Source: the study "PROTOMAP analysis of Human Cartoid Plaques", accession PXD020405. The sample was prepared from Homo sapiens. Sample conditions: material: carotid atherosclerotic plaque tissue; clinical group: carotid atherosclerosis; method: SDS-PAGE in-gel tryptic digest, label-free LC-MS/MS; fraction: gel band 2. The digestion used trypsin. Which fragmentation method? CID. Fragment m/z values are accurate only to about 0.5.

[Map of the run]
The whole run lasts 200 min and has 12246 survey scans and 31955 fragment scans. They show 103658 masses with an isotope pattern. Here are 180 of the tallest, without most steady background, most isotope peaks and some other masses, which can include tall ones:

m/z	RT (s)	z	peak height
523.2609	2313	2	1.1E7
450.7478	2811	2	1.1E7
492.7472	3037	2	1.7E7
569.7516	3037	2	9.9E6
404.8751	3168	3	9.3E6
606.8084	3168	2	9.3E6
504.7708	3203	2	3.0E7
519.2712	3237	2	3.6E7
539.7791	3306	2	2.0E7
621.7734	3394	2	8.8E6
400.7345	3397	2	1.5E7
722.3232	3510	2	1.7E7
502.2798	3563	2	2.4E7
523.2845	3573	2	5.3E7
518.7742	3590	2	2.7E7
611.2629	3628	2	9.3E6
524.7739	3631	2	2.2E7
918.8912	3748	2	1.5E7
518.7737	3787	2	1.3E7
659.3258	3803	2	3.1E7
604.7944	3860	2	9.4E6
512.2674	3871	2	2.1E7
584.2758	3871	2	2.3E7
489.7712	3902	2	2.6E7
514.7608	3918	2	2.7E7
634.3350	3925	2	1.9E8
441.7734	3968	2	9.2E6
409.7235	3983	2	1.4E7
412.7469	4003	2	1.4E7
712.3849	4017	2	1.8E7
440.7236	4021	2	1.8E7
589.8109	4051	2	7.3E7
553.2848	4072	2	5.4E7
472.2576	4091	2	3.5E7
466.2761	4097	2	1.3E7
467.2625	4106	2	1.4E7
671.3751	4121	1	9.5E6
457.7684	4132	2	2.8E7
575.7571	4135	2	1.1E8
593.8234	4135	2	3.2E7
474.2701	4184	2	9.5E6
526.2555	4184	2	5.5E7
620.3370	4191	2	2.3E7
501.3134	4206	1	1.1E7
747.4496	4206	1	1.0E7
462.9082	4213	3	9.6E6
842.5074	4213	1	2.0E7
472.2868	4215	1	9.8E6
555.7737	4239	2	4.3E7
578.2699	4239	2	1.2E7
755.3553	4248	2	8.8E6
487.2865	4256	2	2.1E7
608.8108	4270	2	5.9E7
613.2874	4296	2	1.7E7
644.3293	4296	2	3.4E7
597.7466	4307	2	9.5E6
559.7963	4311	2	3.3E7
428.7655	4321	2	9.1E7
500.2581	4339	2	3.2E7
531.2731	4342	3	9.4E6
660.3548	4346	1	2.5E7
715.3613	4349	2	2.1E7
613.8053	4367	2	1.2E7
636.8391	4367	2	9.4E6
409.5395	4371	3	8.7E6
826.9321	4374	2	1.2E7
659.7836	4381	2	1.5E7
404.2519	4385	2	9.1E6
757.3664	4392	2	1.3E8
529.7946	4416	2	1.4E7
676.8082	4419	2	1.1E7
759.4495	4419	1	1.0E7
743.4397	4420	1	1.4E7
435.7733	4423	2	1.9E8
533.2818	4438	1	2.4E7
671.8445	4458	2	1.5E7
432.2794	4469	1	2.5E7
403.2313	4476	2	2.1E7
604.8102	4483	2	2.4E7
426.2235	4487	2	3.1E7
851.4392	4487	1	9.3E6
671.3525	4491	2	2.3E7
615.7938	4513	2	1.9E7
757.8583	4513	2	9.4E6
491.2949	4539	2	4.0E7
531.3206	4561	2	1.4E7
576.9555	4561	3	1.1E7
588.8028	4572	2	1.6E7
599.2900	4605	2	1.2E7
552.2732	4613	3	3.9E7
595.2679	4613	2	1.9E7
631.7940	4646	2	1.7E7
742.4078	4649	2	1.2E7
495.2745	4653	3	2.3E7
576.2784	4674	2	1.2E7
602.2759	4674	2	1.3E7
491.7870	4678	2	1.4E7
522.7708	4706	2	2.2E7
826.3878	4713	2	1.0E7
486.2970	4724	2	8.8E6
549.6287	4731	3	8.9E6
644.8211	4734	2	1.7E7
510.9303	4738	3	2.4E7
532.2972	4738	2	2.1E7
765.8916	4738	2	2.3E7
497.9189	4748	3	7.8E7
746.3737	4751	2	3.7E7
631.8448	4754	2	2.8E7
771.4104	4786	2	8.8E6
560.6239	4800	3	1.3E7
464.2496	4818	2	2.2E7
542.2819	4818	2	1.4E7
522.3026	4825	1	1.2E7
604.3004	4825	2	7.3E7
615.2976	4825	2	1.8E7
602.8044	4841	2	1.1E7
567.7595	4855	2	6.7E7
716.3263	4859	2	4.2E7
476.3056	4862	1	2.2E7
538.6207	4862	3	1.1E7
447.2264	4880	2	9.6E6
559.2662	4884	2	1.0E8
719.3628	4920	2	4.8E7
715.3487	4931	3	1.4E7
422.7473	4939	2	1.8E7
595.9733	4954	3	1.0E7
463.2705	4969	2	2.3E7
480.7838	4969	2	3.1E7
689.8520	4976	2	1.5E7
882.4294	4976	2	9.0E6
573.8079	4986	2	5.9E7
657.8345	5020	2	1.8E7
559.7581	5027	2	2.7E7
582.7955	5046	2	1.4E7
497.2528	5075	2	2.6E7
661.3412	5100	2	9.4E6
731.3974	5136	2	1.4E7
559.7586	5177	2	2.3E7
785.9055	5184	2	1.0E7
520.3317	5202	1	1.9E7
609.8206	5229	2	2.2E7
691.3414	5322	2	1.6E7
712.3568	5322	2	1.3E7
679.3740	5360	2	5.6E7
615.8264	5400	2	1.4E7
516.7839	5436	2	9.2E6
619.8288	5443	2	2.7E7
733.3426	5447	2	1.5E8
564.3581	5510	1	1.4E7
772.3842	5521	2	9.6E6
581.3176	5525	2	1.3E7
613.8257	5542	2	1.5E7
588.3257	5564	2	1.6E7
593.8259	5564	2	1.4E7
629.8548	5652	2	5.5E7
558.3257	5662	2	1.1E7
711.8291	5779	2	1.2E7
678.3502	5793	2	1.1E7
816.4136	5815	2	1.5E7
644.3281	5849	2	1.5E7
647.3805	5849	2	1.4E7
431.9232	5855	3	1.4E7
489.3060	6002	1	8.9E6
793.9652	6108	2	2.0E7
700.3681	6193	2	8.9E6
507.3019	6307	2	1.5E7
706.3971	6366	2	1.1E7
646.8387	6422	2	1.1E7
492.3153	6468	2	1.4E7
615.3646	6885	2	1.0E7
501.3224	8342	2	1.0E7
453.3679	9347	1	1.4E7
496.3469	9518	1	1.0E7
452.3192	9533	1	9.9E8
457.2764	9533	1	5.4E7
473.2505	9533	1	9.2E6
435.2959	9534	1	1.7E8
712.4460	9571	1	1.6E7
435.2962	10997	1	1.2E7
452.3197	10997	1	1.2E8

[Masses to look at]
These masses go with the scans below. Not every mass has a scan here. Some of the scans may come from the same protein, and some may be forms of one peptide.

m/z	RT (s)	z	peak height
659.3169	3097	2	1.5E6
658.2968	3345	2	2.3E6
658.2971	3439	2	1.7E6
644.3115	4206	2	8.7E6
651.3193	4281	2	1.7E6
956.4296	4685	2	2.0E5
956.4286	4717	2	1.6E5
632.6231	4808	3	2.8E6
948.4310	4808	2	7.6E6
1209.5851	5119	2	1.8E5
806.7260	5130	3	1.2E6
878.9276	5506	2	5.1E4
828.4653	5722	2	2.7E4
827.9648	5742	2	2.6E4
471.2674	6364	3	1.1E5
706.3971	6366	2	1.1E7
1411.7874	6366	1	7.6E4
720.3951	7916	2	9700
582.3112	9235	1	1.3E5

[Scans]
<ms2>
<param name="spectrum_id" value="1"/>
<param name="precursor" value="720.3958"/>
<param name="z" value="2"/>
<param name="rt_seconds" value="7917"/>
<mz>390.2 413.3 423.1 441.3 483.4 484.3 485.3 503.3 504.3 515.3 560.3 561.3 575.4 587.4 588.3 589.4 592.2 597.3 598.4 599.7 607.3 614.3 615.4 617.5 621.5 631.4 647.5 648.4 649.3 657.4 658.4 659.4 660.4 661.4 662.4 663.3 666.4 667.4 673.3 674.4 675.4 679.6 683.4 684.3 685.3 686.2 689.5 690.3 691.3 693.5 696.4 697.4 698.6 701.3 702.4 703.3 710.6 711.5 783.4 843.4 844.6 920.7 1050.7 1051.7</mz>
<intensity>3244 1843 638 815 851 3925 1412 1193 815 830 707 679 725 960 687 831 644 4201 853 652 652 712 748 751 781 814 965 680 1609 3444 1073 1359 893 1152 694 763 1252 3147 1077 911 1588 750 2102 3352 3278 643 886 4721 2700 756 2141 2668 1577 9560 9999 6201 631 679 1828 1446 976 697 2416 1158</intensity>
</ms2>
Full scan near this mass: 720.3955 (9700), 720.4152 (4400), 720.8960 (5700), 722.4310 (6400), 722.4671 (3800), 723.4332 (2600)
Fragment assignments:
- y3, 390.2
- b4, 413.3
- b5, 484.3
- b5 iso1, 485.3
- y4, 503.3
- y5, 560.3
- b6, 597.3
- b6 iso1, 598.4
- y6, 657.4
- y6 iso1, 658.4
- y7-H2O, 696.4
- prec-H2O^2, 711.5
- b8, 783.4
- y8, 843.4
- y8 iso1, 844.6
- b11, 1050.7
- b11 iso1, 1051.7
Candidate peptides: {"(fo)-GTLLALEGPGLSQR": "fairly high"}

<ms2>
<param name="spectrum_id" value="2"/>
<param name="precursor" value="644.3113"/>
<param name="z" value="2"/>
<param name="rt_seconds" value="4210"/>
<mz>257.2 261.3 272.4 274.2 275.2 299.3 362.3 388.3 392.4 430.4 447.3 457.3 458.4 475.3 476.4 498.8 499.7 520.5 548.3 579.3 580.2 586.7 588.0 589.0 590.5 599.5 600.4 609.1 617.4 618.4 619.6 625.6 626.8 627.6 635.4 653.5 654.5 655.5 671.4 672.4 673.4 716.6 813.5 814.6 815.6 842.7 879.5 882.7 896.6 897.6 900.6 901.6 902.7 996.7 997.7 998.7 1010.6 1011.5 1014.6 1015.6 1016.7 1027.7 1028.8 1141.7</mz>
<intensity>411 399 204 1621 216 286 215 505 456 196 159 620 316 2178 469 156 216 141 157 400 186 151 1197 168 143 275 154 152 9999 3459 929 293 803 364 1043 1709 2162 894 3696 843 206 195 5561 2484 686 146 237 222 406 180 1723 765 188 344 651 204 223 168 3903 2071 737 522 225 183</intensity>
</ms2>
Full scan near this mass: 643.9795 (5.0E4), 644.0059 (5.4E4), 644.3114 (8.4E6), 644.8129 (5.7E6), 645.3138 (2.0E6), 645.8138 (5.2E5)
Fragment assignments:
- b2-NH3, 257.2
- y3, 261.3
- b2, 274.2
- b3, 388.3
- y4, 392.4
- b4-H2O, 457.3
- b4, 475.3
- b4 iso1, 476.4
- y11^2, 588.0
- y6, 617.4
- y6 iso1, 618.4
- prec-H2O^2, 635.4
- b6-H2O, 653.5
- b6-NH3, 654.5
- b6-NH3 iso1, 655.5
- b6, 671.4
- b6 iso1, 672.4
- y8, 813.5
- y8 iso1, 814.6
- b8-NH3, 879.5
- b8, 896.6
- b8 iso1, 897.6
- y9, 900.6
- y9 iso1, 901.6
- y10-H2O, 996.7
- b9-NH3, 1010.6
- b9-NH3 iso1, 1011.5
- y10, 1014.6
- y10 iso1, 1015.6
- b9, 1027.7
- b9 iso1, 1028.8
Candidate peptides: {"LC(cam)NSPVPQMGGK": "high"}

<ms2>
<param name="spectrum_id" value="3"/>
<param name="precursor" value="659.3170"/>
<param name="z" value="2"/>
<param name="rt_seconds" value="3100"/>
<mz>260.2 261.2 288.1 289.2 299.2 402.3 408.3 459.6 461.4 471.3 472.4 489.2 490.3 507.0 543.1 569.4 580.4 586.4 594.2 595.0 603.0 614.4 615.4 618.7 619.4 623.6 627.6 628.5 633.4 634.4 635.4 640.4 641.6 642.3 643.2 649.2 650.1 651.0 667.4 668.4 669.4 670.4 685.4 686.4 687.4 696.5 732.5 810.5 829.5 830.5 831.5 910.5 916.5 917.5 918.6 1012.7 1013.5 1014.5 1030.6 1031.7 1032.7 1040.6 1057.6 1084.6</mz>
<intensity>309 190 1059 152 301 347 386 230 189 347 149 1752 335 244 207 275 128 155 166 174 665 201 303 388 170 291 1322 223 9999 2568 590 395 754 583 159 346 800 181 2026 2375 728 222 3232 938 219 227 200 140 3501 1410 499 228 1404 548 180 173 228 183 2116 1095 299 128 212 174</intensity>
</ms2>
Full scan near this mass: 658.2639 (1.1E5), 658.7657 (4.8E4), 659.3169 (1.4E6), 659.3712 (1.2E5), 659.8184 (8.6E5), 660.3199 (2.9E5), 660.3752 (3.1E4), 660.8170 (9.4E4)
Fragment assignments:
- a2, 260.2
- b2, 288.1
- b3, 402.3
- y4, 408.3
- b4-H2O, 471.3
- b4-H2O iso1, 472.4
- b4, 489.2
- b4 iso1, 490.3
- b5-NH3, 569.4
- y11^2, 603.0
- y6-H2O, 615.4
- y6, 633.4
- y6 iso1, 634.4
- prec-H2O^2, 650.1
- b6-H2O, 667.4
- b6-NH3, 668.4
- b6-NH3 iso1, 669.4
- b6, 685.4
- b6 iso1, 686.4
- y8, 829.5
- y8 iso1, 830.5
- b8, 910.5
- y9, 916.5
- y9 iso1, 917.5
- y10-NH3, 1013.5
- y10-NH3 iso1, 1014.5
- y10, 1030.6
- y10 iso1, 1031.7
- b9, 1057.6
Candidate peptides: {"LC(pam)NSPVPQM(ox)GGK": "fairly high"}

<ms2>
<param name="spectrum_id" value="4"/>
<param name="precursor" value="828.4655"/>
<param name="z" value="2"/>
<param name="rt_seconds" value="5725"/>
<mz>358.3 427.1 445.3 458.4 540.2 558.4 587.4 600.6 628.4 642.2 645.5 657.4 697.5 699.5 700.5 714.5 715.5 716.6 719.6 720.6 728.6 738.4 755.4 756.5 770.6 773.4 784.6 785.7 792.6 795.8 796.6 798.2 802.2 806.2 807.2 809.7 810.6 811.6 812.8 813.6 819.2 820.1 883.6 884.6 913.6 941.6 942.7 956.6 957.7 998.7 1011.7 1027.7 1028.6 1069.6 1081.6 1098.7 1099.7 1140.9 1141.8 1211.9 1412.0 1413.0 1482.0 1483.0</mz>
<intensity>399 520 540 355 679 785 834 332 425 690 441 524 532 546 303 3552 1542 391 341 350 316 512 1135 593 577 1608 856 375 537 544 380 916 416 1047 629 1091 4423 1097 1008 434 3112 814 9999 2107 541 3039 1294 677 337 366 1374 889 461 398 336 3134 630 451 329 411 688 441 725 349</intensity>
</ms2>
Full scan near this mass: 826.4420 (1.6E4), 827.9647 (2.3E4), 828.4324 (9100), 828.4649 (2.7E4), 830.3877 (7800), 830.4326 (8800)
Fragment assignments:
- a6, 600.6
- b6, 628.4
- y6, 657.4
- b7, 699.5
- b7 iso1, 700.5
- y7, 714.5
- y7 iso1, 715.5
- y15^2 or a8, 784.6
- prec-H2O^2, 819.2
- b9, 941.6
- b9 iso1, 942.7
- y9, 956.6
- y9 iso1, 957.7
- b10, 998.7
- y10, 1027.7
- y10 iso1, 1028.6
- y14, 1412.0
- y14 iso1, 1413.0
Candidate peptides: {"SRGTLLALEGPGLSQR selected as M+1": "high"}

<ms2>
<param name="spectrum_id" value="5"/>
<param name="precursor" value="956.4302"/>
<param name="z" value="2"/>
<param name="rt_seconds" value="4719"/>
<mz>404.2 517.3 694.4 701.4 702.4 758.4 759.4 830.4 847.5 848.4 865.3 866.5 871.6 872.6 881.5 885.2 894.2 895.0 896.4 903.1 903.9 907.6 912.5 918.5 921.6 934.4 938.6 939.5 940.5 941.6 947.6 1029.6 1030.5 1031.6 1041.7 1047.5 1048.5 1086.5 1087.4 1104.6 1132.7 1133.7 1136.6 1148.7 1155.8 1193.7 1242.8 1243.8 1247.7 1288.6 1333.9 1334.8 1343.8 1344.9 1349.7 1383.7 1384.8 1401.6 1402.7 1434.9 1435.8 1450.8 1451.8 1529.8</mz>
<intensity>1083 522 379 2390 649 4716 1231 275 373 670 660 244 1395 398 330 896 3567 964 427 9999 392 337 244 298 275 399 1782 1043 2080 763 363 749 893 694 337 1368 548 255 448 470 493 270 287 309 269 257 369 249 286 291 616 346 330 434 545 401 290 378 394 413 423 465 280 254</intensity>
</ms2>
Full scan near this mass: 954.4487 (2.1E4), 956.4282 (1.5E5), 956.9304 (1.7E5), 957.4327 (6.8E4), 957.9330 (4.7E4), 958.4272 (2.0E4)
Fragment assignments: no ion series assigned
Candidate peptides: unassigned

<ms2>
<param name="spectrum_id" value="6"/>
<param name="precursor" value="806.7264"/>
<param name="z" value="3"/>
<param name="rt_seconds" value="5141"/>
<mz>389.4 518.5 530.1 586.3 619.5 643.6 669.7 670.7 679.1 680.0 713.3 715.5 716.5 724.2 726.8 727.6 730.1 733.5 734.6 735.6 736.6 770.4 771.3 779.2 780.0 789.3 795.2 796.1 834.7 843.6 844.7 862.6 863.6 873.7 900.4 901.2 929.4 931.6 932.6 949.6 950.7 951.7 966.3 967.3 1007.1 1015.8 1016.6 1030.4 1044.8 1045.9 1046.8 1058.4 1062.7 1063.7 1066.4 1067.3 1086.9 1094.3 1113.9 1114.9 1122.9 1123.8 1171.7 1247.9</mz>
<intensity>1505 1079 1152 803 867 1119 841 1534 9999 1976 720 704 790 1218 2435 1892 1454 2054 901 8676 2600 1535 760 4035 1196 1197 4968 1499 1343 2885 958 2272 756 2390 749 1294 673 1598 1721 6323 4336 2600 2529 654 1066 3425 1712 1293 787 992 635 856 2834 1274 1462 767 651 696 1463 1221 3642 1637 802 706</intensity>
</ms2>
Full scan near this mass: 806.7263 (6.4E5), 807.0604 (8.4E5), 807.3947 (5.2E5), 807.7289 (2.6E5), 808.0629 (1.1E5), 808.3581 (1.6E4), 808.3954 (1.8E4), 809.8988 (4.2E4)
Fragment assignments:
- y3, 389.4
- y4, 518.5
- b10^2, 530.1
- b11^2, 586.3
- y5, 619.5
- b12^2, 643.6
- b13^2, 679.1
- y6-H2O, 715.5
- y6-NH3, 716.5
- y6, 733.5
- y6 iso1, 734.6
- b14^2, 735.6
- b15^2, 779.2
- b16-H2O^2, 834.7
- b16^2, 843.6
- y7, 862.6
- y7 iso1, 863.6
- y16^2, 873.7
- b17^2, 900.4
- b9, 929.4
- y8-H2O, 931.6
- y8-NH3, 932.6
- y8, 949.6
- y8 iso1, 950.7
- y18^2, 966.3
- b19^2, 1015.8
- y19^2, 1030.4
- y9-H2O, 1044.8
- y9, 1062.7
- y9 iso1, 1063.7
- b20^2, 1066.4
- b21^2, 1122.9
- b11, 1171.7
- y11, 1247.9
Candidate peptides: {"K(me)GC(cam)QQGQGAEINAISENTETLR": "medium", "KGC(cam)QQGQGAE(me)INAISENTETLR": "very low"}
Same sequence; the site is what is uncertain.

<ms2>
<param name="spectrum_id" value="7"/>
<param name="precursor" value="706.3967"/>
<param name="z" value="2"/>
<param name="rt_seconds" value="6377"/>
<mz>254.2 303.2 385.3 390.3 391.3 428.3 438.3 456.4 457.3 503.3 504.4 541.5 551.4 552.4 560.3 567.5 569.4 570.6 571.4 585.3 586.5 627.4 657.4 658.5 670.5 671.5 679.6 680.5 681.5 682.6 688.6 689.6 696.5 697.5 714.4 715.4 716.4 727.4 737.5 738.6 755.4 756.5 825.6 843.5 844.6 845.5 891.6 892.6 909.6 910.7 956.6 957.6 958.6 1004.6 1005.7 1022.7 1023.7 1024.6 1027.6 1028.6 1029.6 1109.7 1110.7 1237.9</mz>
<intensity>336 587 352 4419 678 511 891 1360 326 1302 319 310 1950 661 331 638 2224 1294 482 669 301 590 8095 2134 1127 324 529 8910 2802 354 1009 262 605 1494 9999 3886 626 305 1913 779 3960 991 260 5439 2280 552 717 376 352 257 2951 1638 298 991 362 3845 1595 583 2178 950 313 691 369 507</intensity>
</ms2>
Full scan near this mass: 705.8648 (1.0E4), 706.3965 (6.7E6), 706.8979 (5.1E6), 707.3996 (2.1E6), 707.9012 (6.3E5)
Against scan 1, this peptide measures about 28.00 Da lighter. The peaks in common include that scan's y3, y4, y5, y6 and y8. Moved by the same mass: that scan's b4 to 385.3, b5 to 456.4, b6 to 569.4, b8 to 755.4, b11 to 1022.7.
Fragment assignments:
- b3-H2O, 254.2
- y2, 303.2
- b4, 385.3
- y3, 390.3
- y3 iso1, 391.3
- a5, 428.3
- b5-H2O, 438.3
- b5, 456.4
- b5 iso1, 457.3
- y4, 503.3
- y4 iso1, 504.4
- a6, 541.5
- b6-H2O, 551.4
- y5, 560.3
- b6, 569.4
- y12^2, 627.4
- y6, 657.4
- y6 iso1, 658.5
- a7, 670.5
- b7-H2O, 680.5
- b7-H2O iso1, 681.5
- y7-H2O, 696.5
- y7, 714.4
- y7 iso1, 715.4
- b8-H2O, 737.5
- b8-H2O iso1, 738.6
- b8, 755.4
- b8 iso1, 756.5
- y8-H2O, 825.6
- y8, 843.5
- y8 iso1, 844.6
- b10-H2O, 891.6
- b10-H2O iso1, 892.6
- b10, 909.6
- b10 iso1, 910.7
- y9, 956.6
- y9 iso1, 957.6
- b11-H2O, 1004.6
- b11-H2O iso1, 1005.7
- b11, 1022.7
- b11 iso1, 1023.7
- y10, 1027.6
- y10 iso1, 1028.6
- b12, 1109.7
- b12 iso1, 1110.7
Candidate peptides: {"GTLLALEGPGLSQR": "high"}

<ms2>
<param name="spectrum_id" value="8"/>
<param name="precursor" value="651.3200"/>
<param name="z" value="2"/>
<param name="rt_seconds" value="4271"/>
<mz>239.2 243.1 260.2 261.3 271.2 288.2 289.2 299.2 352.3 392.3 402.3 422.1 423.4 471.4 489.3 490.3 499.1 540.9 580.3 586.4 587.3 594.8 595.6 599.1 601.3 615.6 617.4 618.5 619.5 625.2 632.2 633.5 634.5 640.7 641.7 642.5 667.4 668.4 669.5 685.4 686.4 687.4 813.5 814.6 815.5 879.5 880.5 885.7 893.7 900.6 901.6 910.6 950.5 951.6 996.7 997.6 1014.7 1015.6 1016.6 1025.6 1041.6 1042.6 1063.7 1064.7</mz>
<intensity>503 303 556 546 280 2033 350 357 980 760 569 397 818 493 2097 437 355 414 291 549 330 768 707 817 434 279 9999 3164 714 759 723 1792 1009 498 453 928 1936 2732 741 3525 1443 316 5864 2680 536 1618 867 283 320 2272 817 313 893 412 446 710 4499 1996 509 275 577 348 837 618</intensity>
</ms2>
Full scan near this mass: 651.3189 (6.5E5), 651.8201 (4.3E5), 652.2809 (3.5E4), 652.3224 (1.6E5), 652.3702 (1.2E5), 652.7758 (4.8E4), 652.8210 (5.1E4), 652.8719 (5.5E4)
Against scan 2, the neutral mass is about 14.02 Da heavier. The peaks in common include scan 2's y3, y4, y6, y8, y9 and y10. Moved by the same mass: that scan's b2 to 288.2, b3 to 402.3, b4 to 489.3, b6 to 685.4, b8 to 910.6.
Fragment assignments:
- a2, 260.2
- y3, 261.3
- b2, 288.2
- y4, 392.3
- b3, 402.3
- b4-H2O, 471.4
- b4, 489.3
- b4 iso1, 490.3
- b5, 586.4
- y6, 617.4
- y6 iso1, 618.5
- prec-H2O^2, 642.5
- b6-H2O, 667.4
- b6-NH3, 668.4
- b6-NH3 iso1, 669.5
- b6, 685.4
- b6 iso1, 686.4
- y8, 813.5
- y8 iso1, 814.6
- y9, 900.6
- y9 iso1, 901.6
- b8, 910.6
- y10-H2O, 996.7
- y10-NH3, 997.6
- y10, 1014.7
- y10 iso1, 1015.6
- b9, 1041.6
- b9 iso1, 1042.6
Candidate peptides: {"LC(pam)NSPVPQMGGK": "fairly high"}

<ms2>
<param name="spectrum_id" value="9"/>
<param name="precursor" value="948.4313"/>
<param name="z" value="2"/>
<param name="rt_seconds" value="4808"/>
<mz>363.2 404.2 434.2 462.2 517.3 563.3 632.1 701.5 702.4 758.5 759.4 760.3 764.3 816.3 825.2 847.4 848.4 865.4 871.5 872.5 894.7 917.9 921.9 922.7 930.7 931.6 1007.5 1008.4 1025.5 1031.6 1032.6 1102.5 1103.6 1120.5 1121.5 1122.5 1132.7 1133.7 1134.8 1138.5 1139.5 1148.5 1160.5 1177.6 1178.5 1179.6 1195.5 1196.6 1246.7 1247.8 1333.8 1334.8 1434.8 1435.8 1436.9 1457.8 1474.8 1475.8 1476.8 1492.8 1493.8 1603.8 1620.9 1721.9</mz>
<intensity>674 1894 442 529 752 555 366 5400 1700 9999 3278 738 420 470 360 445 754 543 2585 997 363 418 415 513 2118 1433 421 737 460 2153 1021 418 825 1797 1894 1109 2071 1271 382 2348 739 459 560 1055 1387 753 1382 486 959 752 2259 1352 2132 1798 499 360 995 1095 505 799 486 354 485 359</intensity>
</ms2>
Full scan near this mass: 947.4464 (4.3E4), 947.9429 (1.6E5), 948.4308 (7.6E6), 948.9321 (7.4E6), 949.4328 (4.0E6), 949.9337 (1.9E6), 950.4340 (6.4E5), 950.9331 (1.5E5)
Fragment assignments:
- b3, 363.2
- y3, 404.2
- a4, 434.2
- b4, 462.2
- y4, 517.3
- b5, 563.3
- y6, 701.5
- y6 iso1, 702.4
- y7, 758.5
- y7 iso1, 759.4
- b7, 764.3
- b8-H2O, 847.4
- b8-NH3, 848.4
- b8, 865.4
- y8, 871.5
- y8 iso1, 872.5
- b9-H2O, 1007.5
- b9-NH3, 1008.4
- b9, 1025.5
- y9, 1031.6
- y9 iso1, 1032.6
- b10-H2O, 1120.5
- b10-NH3, 1121.5
- b10-NH3 iso1, 1122.5
- y10, 1132.7
- y10 iso1, 1133.7
- b10, 1138.5
- b10 iso1, 1139.5
- b11-H2O, 1177.6
- b11-NH3, 1178.5
- b11-NH3 iso1, 1179.6
- b11, 1195.5
- b11 iso1, 1196.6
- y11, 1246.7
- y11 iso1, 1247.8
- y12, 1333.8
- y12 iso1, 1334.8
- y13, 1434.8
- y13 iso1, 1435.8
- b14, 1492.8
- b14 iso1, 1493.8
- b15-NH3, 1603.8
- b15, 1620.9
- b16, 1721.9
Candidate peptides: {"SC(cam)DVTSNTC(cam)LGPSIQTR": "high"}

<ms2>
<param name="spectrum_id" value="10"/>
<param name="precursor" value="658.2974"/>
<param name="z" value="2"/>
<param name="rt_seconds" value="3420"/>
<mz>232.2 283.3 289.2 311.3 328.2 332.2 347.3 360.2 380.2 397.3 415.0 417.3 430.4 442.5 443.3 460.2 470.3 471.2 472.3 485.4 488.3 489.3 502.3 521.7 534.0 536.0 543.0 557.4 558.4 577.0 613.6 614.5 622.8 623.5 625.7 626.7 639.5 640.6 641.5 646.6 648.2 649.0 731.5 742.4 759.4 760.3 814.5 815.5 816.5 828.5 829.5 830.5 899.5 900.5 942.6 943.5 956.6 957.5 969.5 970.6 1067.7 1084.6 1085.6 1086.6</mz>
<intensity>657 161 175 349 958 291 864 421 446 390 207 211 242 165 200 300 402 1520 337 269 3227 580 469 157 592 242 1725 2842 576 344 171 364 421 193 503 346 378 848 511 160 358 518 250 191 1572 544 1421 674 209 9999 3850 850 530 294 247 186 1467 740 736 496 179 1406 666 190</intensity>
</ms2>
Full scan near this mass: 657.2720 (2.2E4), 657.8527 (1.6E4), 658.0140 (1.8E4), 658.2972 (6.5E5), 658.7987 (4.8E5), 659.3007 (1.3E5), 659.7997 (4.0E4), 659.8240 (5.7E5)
Fragment assignments:
- a3, 332.2
- y3, 347.3
- b3, 360.2
- b4, 417.3
- y4-NH3, 443.3
- b5-H2O, 470.3
- b5-NH3, 471.2
- b5-NH3 iso1, 472.3
- b5, 488.3
- b5 iso1, 489.3
- y10^2, 543.0
- y5, 557.4
- y5 iso1, 558.4
- y6, 731.5
- b7, 759.4
- b7 iso1, 760.3
- y7, 828.5
- y7 iso1, 829.5
- y8, 899.5
- y8 iso1, 900.5
- y9, 956.6
- y9 iso1, 957.5
- b9, 969.5
- b9 iso1, 970.6
- y10 or b10, 1084.6
Candidate peptides: {"AC(cam)QGAPC(pam)PIDGR": "fairly high"}

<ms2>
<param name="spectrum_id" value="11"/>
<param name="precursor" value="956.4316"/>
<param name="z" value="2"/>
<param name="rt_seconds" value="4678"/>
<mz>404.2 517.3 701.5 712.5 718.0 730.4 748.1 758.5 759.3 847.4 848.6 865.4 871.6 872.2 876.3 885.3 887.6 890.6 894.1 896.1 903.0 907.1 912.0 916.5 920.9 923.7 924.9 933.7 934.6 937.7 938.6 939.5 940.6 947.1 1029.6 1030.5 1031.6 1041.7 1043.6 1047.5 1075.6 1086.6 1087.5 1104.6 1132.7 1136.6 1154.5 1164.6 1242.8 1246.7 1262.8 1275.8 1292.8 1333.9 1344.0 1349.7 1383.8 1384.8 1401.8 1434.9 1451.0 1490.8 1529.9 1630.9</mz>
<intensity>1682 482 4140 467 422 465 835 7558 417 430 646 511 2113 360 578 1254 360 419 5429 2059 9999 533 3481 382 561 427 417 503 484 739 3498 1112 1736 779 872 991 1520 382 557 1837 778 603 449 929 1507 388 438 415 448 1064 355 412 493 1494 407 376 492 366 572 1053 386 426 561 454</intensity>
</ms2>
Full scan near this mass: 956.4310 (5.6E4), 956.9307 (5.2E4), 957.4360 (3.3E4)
Fragment assignments: no ion series assigned
Candidate peptides: unidentified

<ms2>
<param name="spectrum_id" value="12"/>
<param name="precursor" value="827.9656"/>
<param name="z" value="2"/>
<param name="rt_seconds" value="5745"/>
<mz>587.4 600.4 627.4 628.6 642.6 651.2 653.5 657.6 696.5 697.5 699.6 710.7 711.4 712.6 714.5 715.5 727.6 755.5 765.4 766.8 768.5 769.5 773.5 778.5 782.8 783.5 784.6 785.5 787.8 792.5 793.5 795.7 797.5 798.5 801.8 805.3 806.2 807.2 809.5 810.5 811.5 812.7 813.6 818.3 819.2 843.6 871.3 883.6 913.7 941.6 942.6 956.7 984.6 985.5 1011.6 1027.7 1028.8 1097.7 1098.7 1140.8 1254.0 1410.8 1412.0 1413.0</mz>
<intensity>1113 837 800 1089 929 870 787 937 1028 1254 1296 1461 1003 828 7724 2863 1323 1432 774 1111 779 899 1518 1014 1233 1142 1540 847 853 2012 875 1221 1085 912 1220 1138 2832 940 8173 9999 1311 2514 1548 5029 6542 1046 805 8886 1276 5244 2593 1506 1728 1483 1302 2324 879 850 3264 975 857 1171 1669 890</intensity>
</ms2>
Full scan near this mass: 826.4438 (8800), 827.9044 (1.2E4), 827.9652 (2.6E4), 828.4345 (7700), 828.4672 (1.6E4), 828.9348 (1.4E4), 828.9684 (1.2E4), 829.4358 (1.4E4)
Against scan 7, this peptide measures about 243.14 Da heavier. Recurring here: that scan's y6, y7, y8, y9 and y10. Shifted by that mass: scan 7's b4 to 628.6 (b6 here), b5 to 699.6 (b7 here), b6 to 812.7 (b8 here).
Fragment assignments:
- b6, 628.6
- y6, 657.6
- y7-H2O, 696.5
- y7-NH3 or y14-H2O^2, 697.5
- b7, 699.6
- y7, 714.5
- y7 iso1, 715.5
- b8, 812.7
- b8 iso1, 813.6
- prec-H2O^2, 819.2
- y8, 843.6
- b9, 941.6
- b9 iso1, 942.6
- y9, 956.7
- y10, 1027.7
- y10 iso1, 1028.8
- y11, 1140.8
- y14, 1412.0
- y14 iso1, 1413.0
Candidate peptides: {"SRGTLLALEGPGLSQR": "high"}

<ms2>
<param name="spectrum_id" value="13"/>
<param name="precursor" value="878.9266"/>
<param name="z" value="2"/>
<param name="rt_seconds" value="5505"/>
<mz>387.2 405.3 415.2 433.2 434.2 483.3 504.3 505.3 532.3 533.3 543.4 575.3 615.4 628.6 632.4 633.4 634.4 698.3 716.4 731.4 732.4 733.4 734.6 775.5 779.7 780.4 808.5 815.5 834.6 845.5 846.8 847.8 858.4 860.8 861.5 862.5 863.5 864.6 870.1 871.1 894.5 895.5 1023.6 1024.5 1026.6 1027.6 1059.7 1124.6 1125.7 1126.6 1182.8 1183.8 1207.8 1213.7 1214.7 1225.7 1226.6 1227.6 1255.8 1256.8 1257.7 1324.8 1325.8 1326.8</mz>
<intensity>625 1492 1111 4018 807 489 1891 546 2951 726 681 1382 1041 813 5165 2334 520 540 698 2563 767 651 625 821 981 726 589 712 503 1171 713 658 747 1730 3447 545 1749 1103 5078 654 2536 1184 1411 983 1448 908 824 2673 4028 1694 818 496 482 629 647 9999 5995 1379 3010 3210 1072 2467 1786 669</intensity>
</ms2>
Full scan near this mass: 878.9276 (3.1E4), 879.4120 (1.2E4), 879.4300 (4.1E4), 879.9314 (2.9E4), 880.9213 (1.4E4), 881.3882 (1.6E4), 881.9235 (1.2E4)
Fragment assignments:
- a4, 405.3
- b4-H2O, 415.2
- b4, 433.2
- b4 iso1, 434.2
- a5, 504.3
- b5, 532.3
- b5 iso1, 533.3
- y5, 575.3
- b6-H2O or y6-NH3, 615.4
- y6, 632.4
- b6, 633.4
- b6 iso1, 634.4
- b7-H2O, 716.4
- y7, 731.4
- y7 iso1, 732.4
- y15^2, 808.5
- b8-H2O, 845.5
- b8, 863.5
- b8 iso1, 864.6
- prec-H2O^2, 870.1
- y8, 894.5
- y8 iso1, 895.5
- y9, 1023.6
- y9 iso1, 1024.5
- b9, 1026.6
- b9 iso1, 1027.6
- y10, 1124.6
- b10, 1125.7
- b10 iso1, 1126.6
- b11, 1182.8
- b11 iso1, 1183.8
- y11, 1225.7
- y11 iso1, 1226.6
- y12, 1324.8
- y12 iso1, 1325.8
Candidate peptides: {"(fo)-LGPHVTTEYVGPSSER": "fairly high"}

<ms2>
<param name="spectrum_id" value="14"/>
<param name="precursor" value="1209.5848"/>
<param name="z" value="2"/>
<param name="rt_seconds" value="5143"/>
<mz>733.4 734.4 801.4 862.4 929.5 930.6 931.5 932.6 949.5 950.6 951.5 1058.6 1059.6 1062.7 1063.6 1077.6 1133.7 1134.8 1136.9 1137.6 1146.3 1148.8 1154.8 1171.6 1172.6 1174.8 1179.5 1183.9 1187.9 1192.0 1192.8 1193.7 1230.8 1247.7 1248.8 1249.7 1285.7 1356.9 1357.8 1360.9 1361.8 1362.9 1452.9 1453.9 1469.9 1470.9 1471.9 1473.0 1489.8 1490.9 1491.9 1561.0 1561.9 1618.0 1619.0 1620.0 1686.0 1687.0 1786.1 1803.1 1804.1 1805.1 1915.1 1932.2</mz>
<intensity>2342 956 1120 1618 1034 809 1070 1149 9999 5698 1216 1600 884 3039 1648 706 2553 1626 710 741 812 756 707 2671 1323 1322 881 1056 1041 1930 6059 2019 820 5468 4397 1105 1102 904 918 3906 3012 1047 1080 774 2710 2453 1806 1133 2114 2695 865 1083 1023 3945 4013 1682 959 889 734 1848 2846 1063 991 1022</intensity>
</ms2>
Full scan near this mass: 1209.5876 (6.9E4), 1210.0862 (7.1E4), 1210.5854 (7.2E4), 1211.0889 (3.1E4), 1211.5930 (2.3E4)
Fragment assignments:
- y6, 733.4
- y6 iso1, 734.4
- b7, 801.4
- y7, 862.4
- b9, 929.5
- y8-H2O, 931.5
- y8-NH3, 932.6
- y8, 949.5
- y8 iso1, 950.6
- b10, 1058.6
- b10 iso1, 1059.6
- y9, 1062.7
- y9 iso1, 1063.6
- y10, 1133.7
- y10 iso1, 1134.8
- b11-NH3, 1154.8
- b11, 1171.6
- b11 iso1, 1172.6
- y11, 1247.7
- y11 iso1, 1248.8
- b12, 1285.7
- b13, 1356.9
- b13 iso1, 1357.8
- y12, 1360.9
- y12 iso1, 1361.8
- b14, 1469.9
- b14 iso1, 1470.9
- y13, 1489.8
- y14, 1561.0
- y14 iso1, 1561.9
- y15, 1618.0
- y15 iso1, 1619.0
- b16, 1686.0
- b16 iso1, 1687.0
- y17-NH3, 1786.1
- y17, 1803.1
Candidate peptides: {"K(me)GC(cam)QQGQGAEINAISENTETLR": "fairly high"}

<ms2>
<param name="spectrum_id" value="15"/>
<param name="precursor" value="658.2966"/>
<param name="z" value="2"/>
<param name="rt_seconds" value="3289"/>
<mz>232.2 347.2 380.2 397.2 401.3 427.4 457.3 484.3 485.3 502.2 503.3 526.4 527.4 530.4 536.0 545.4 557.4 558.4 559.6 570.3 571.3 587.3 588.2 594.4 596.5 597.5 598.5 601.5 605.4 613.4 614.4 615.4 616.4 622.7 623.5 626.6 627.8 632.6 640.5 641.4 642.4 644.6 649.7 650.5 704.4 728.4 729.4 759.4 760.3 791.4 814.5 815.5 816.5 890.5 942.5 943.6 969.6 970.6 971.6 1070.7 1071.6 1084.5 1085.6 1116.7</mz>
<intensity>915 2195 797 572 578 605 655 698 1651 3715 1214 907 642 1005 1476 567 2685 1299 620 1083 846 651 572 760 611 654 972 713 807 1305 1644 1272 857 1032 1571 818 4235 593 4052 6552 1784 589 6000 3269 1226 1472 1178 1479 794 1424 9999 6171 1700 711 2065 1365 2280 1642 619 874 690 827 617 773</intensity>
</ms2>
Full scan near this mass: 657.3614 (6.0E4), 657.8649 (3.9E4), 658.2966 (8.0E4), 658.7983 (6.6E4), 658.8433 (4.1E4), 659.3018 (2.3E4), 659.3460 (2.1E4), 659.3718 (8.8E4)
The same precursor as scan 10, but 2 min earlier. A modification may sit on another residue here, which would move the fragments between the two sites. Shared peaks include scan 10's b7, b9, y3 and y5.
Fragment assignments:
- y2, 232.2
- y3, 347.2
- b5-H2O, 484.3
- b5-NH3, 485.3
- b5, 502.2
- b5 iso1, 503.3
- y10^2, 536.0
- y5, 557.4
- y5 iso1, 558.4
- prec-H2O^2, 649.7
- b7, 759.4
- b7 iso1, 760.3
- y7, 814.5
- y7 iso1, 815.5
- y9, 942.5
- y9 iso1, 943.6
- b9, 969.6
- b9 iso1, 970.6
- y10, 1070.7
- y10 iso1, 1071.6
- b10, 1084.5
- b10 iso1, 1085.6
Candidate peptides: {"AC(pam)QGAPC(cam)PIDGR": "medium"}

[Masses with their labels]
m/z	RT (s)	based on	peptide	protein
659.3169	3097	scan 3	LC(pam)NSPVPQM(ox)GGK	THBS2
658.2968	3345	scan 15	AC(pam)QGAPC(cam)PIDGR (uncertain)	THBS2, if the peptide is right
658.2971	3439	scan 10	AC(cam)QGAPC(pam)PIDGR	THBS2
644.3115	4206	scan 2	LC(cam)NSPVPQMGGK	THBS2
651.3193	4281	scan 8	LC(pam)NSPVPQMGGK	THBS2
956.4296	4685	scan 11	unknown	-
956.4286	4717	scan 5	unknown	-
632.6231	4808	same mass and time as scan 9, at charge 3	SC(cam)DVTSNTC(cam)LGPSIQTR	THBS2
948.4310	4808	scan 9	SC(cam)DVTSNTC(cam)LGPSIQTR	THBS2
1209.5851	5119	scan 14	K(me)GC(cam)QQGQGAEINAISENTETLR	THBS2
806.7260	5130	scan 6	K(me)GC(cam)QQGQGAEINAISENTETLR (site uncertain)	THBS2
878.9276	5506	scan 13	(fo)-LGPHVTTEYVGPSSER	THBS2
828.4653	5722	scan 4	SRGTLLALEGPGLSQR selected as M+1	THBS2
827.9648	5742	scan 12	SRGTLLALEGPGLSQR	THBS2
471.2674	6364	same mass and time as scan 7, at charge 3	GTLLALEGPGLSQR	THBS2
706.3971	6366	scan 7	GTLLALEGPGLSQR	THBS2
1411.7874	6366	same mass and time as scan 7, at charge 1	GTLLALEGPGLSQR	THBS2
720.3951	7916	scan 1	(fo)-GTLLALEGPGLSQR	THBS2
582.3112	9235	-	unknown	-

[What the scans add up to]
- Scans 1, 2, 3, 4, 6, 7, 8, 9, 10, 12, 13 and 14: 7 peptides of Thrombospondin-2 (THBS2, P35442). These scans cover residues 96-111, 224-261, 407-423, 463-474 and 485-496 of its 1172 residues. Scan 15 may belong here too.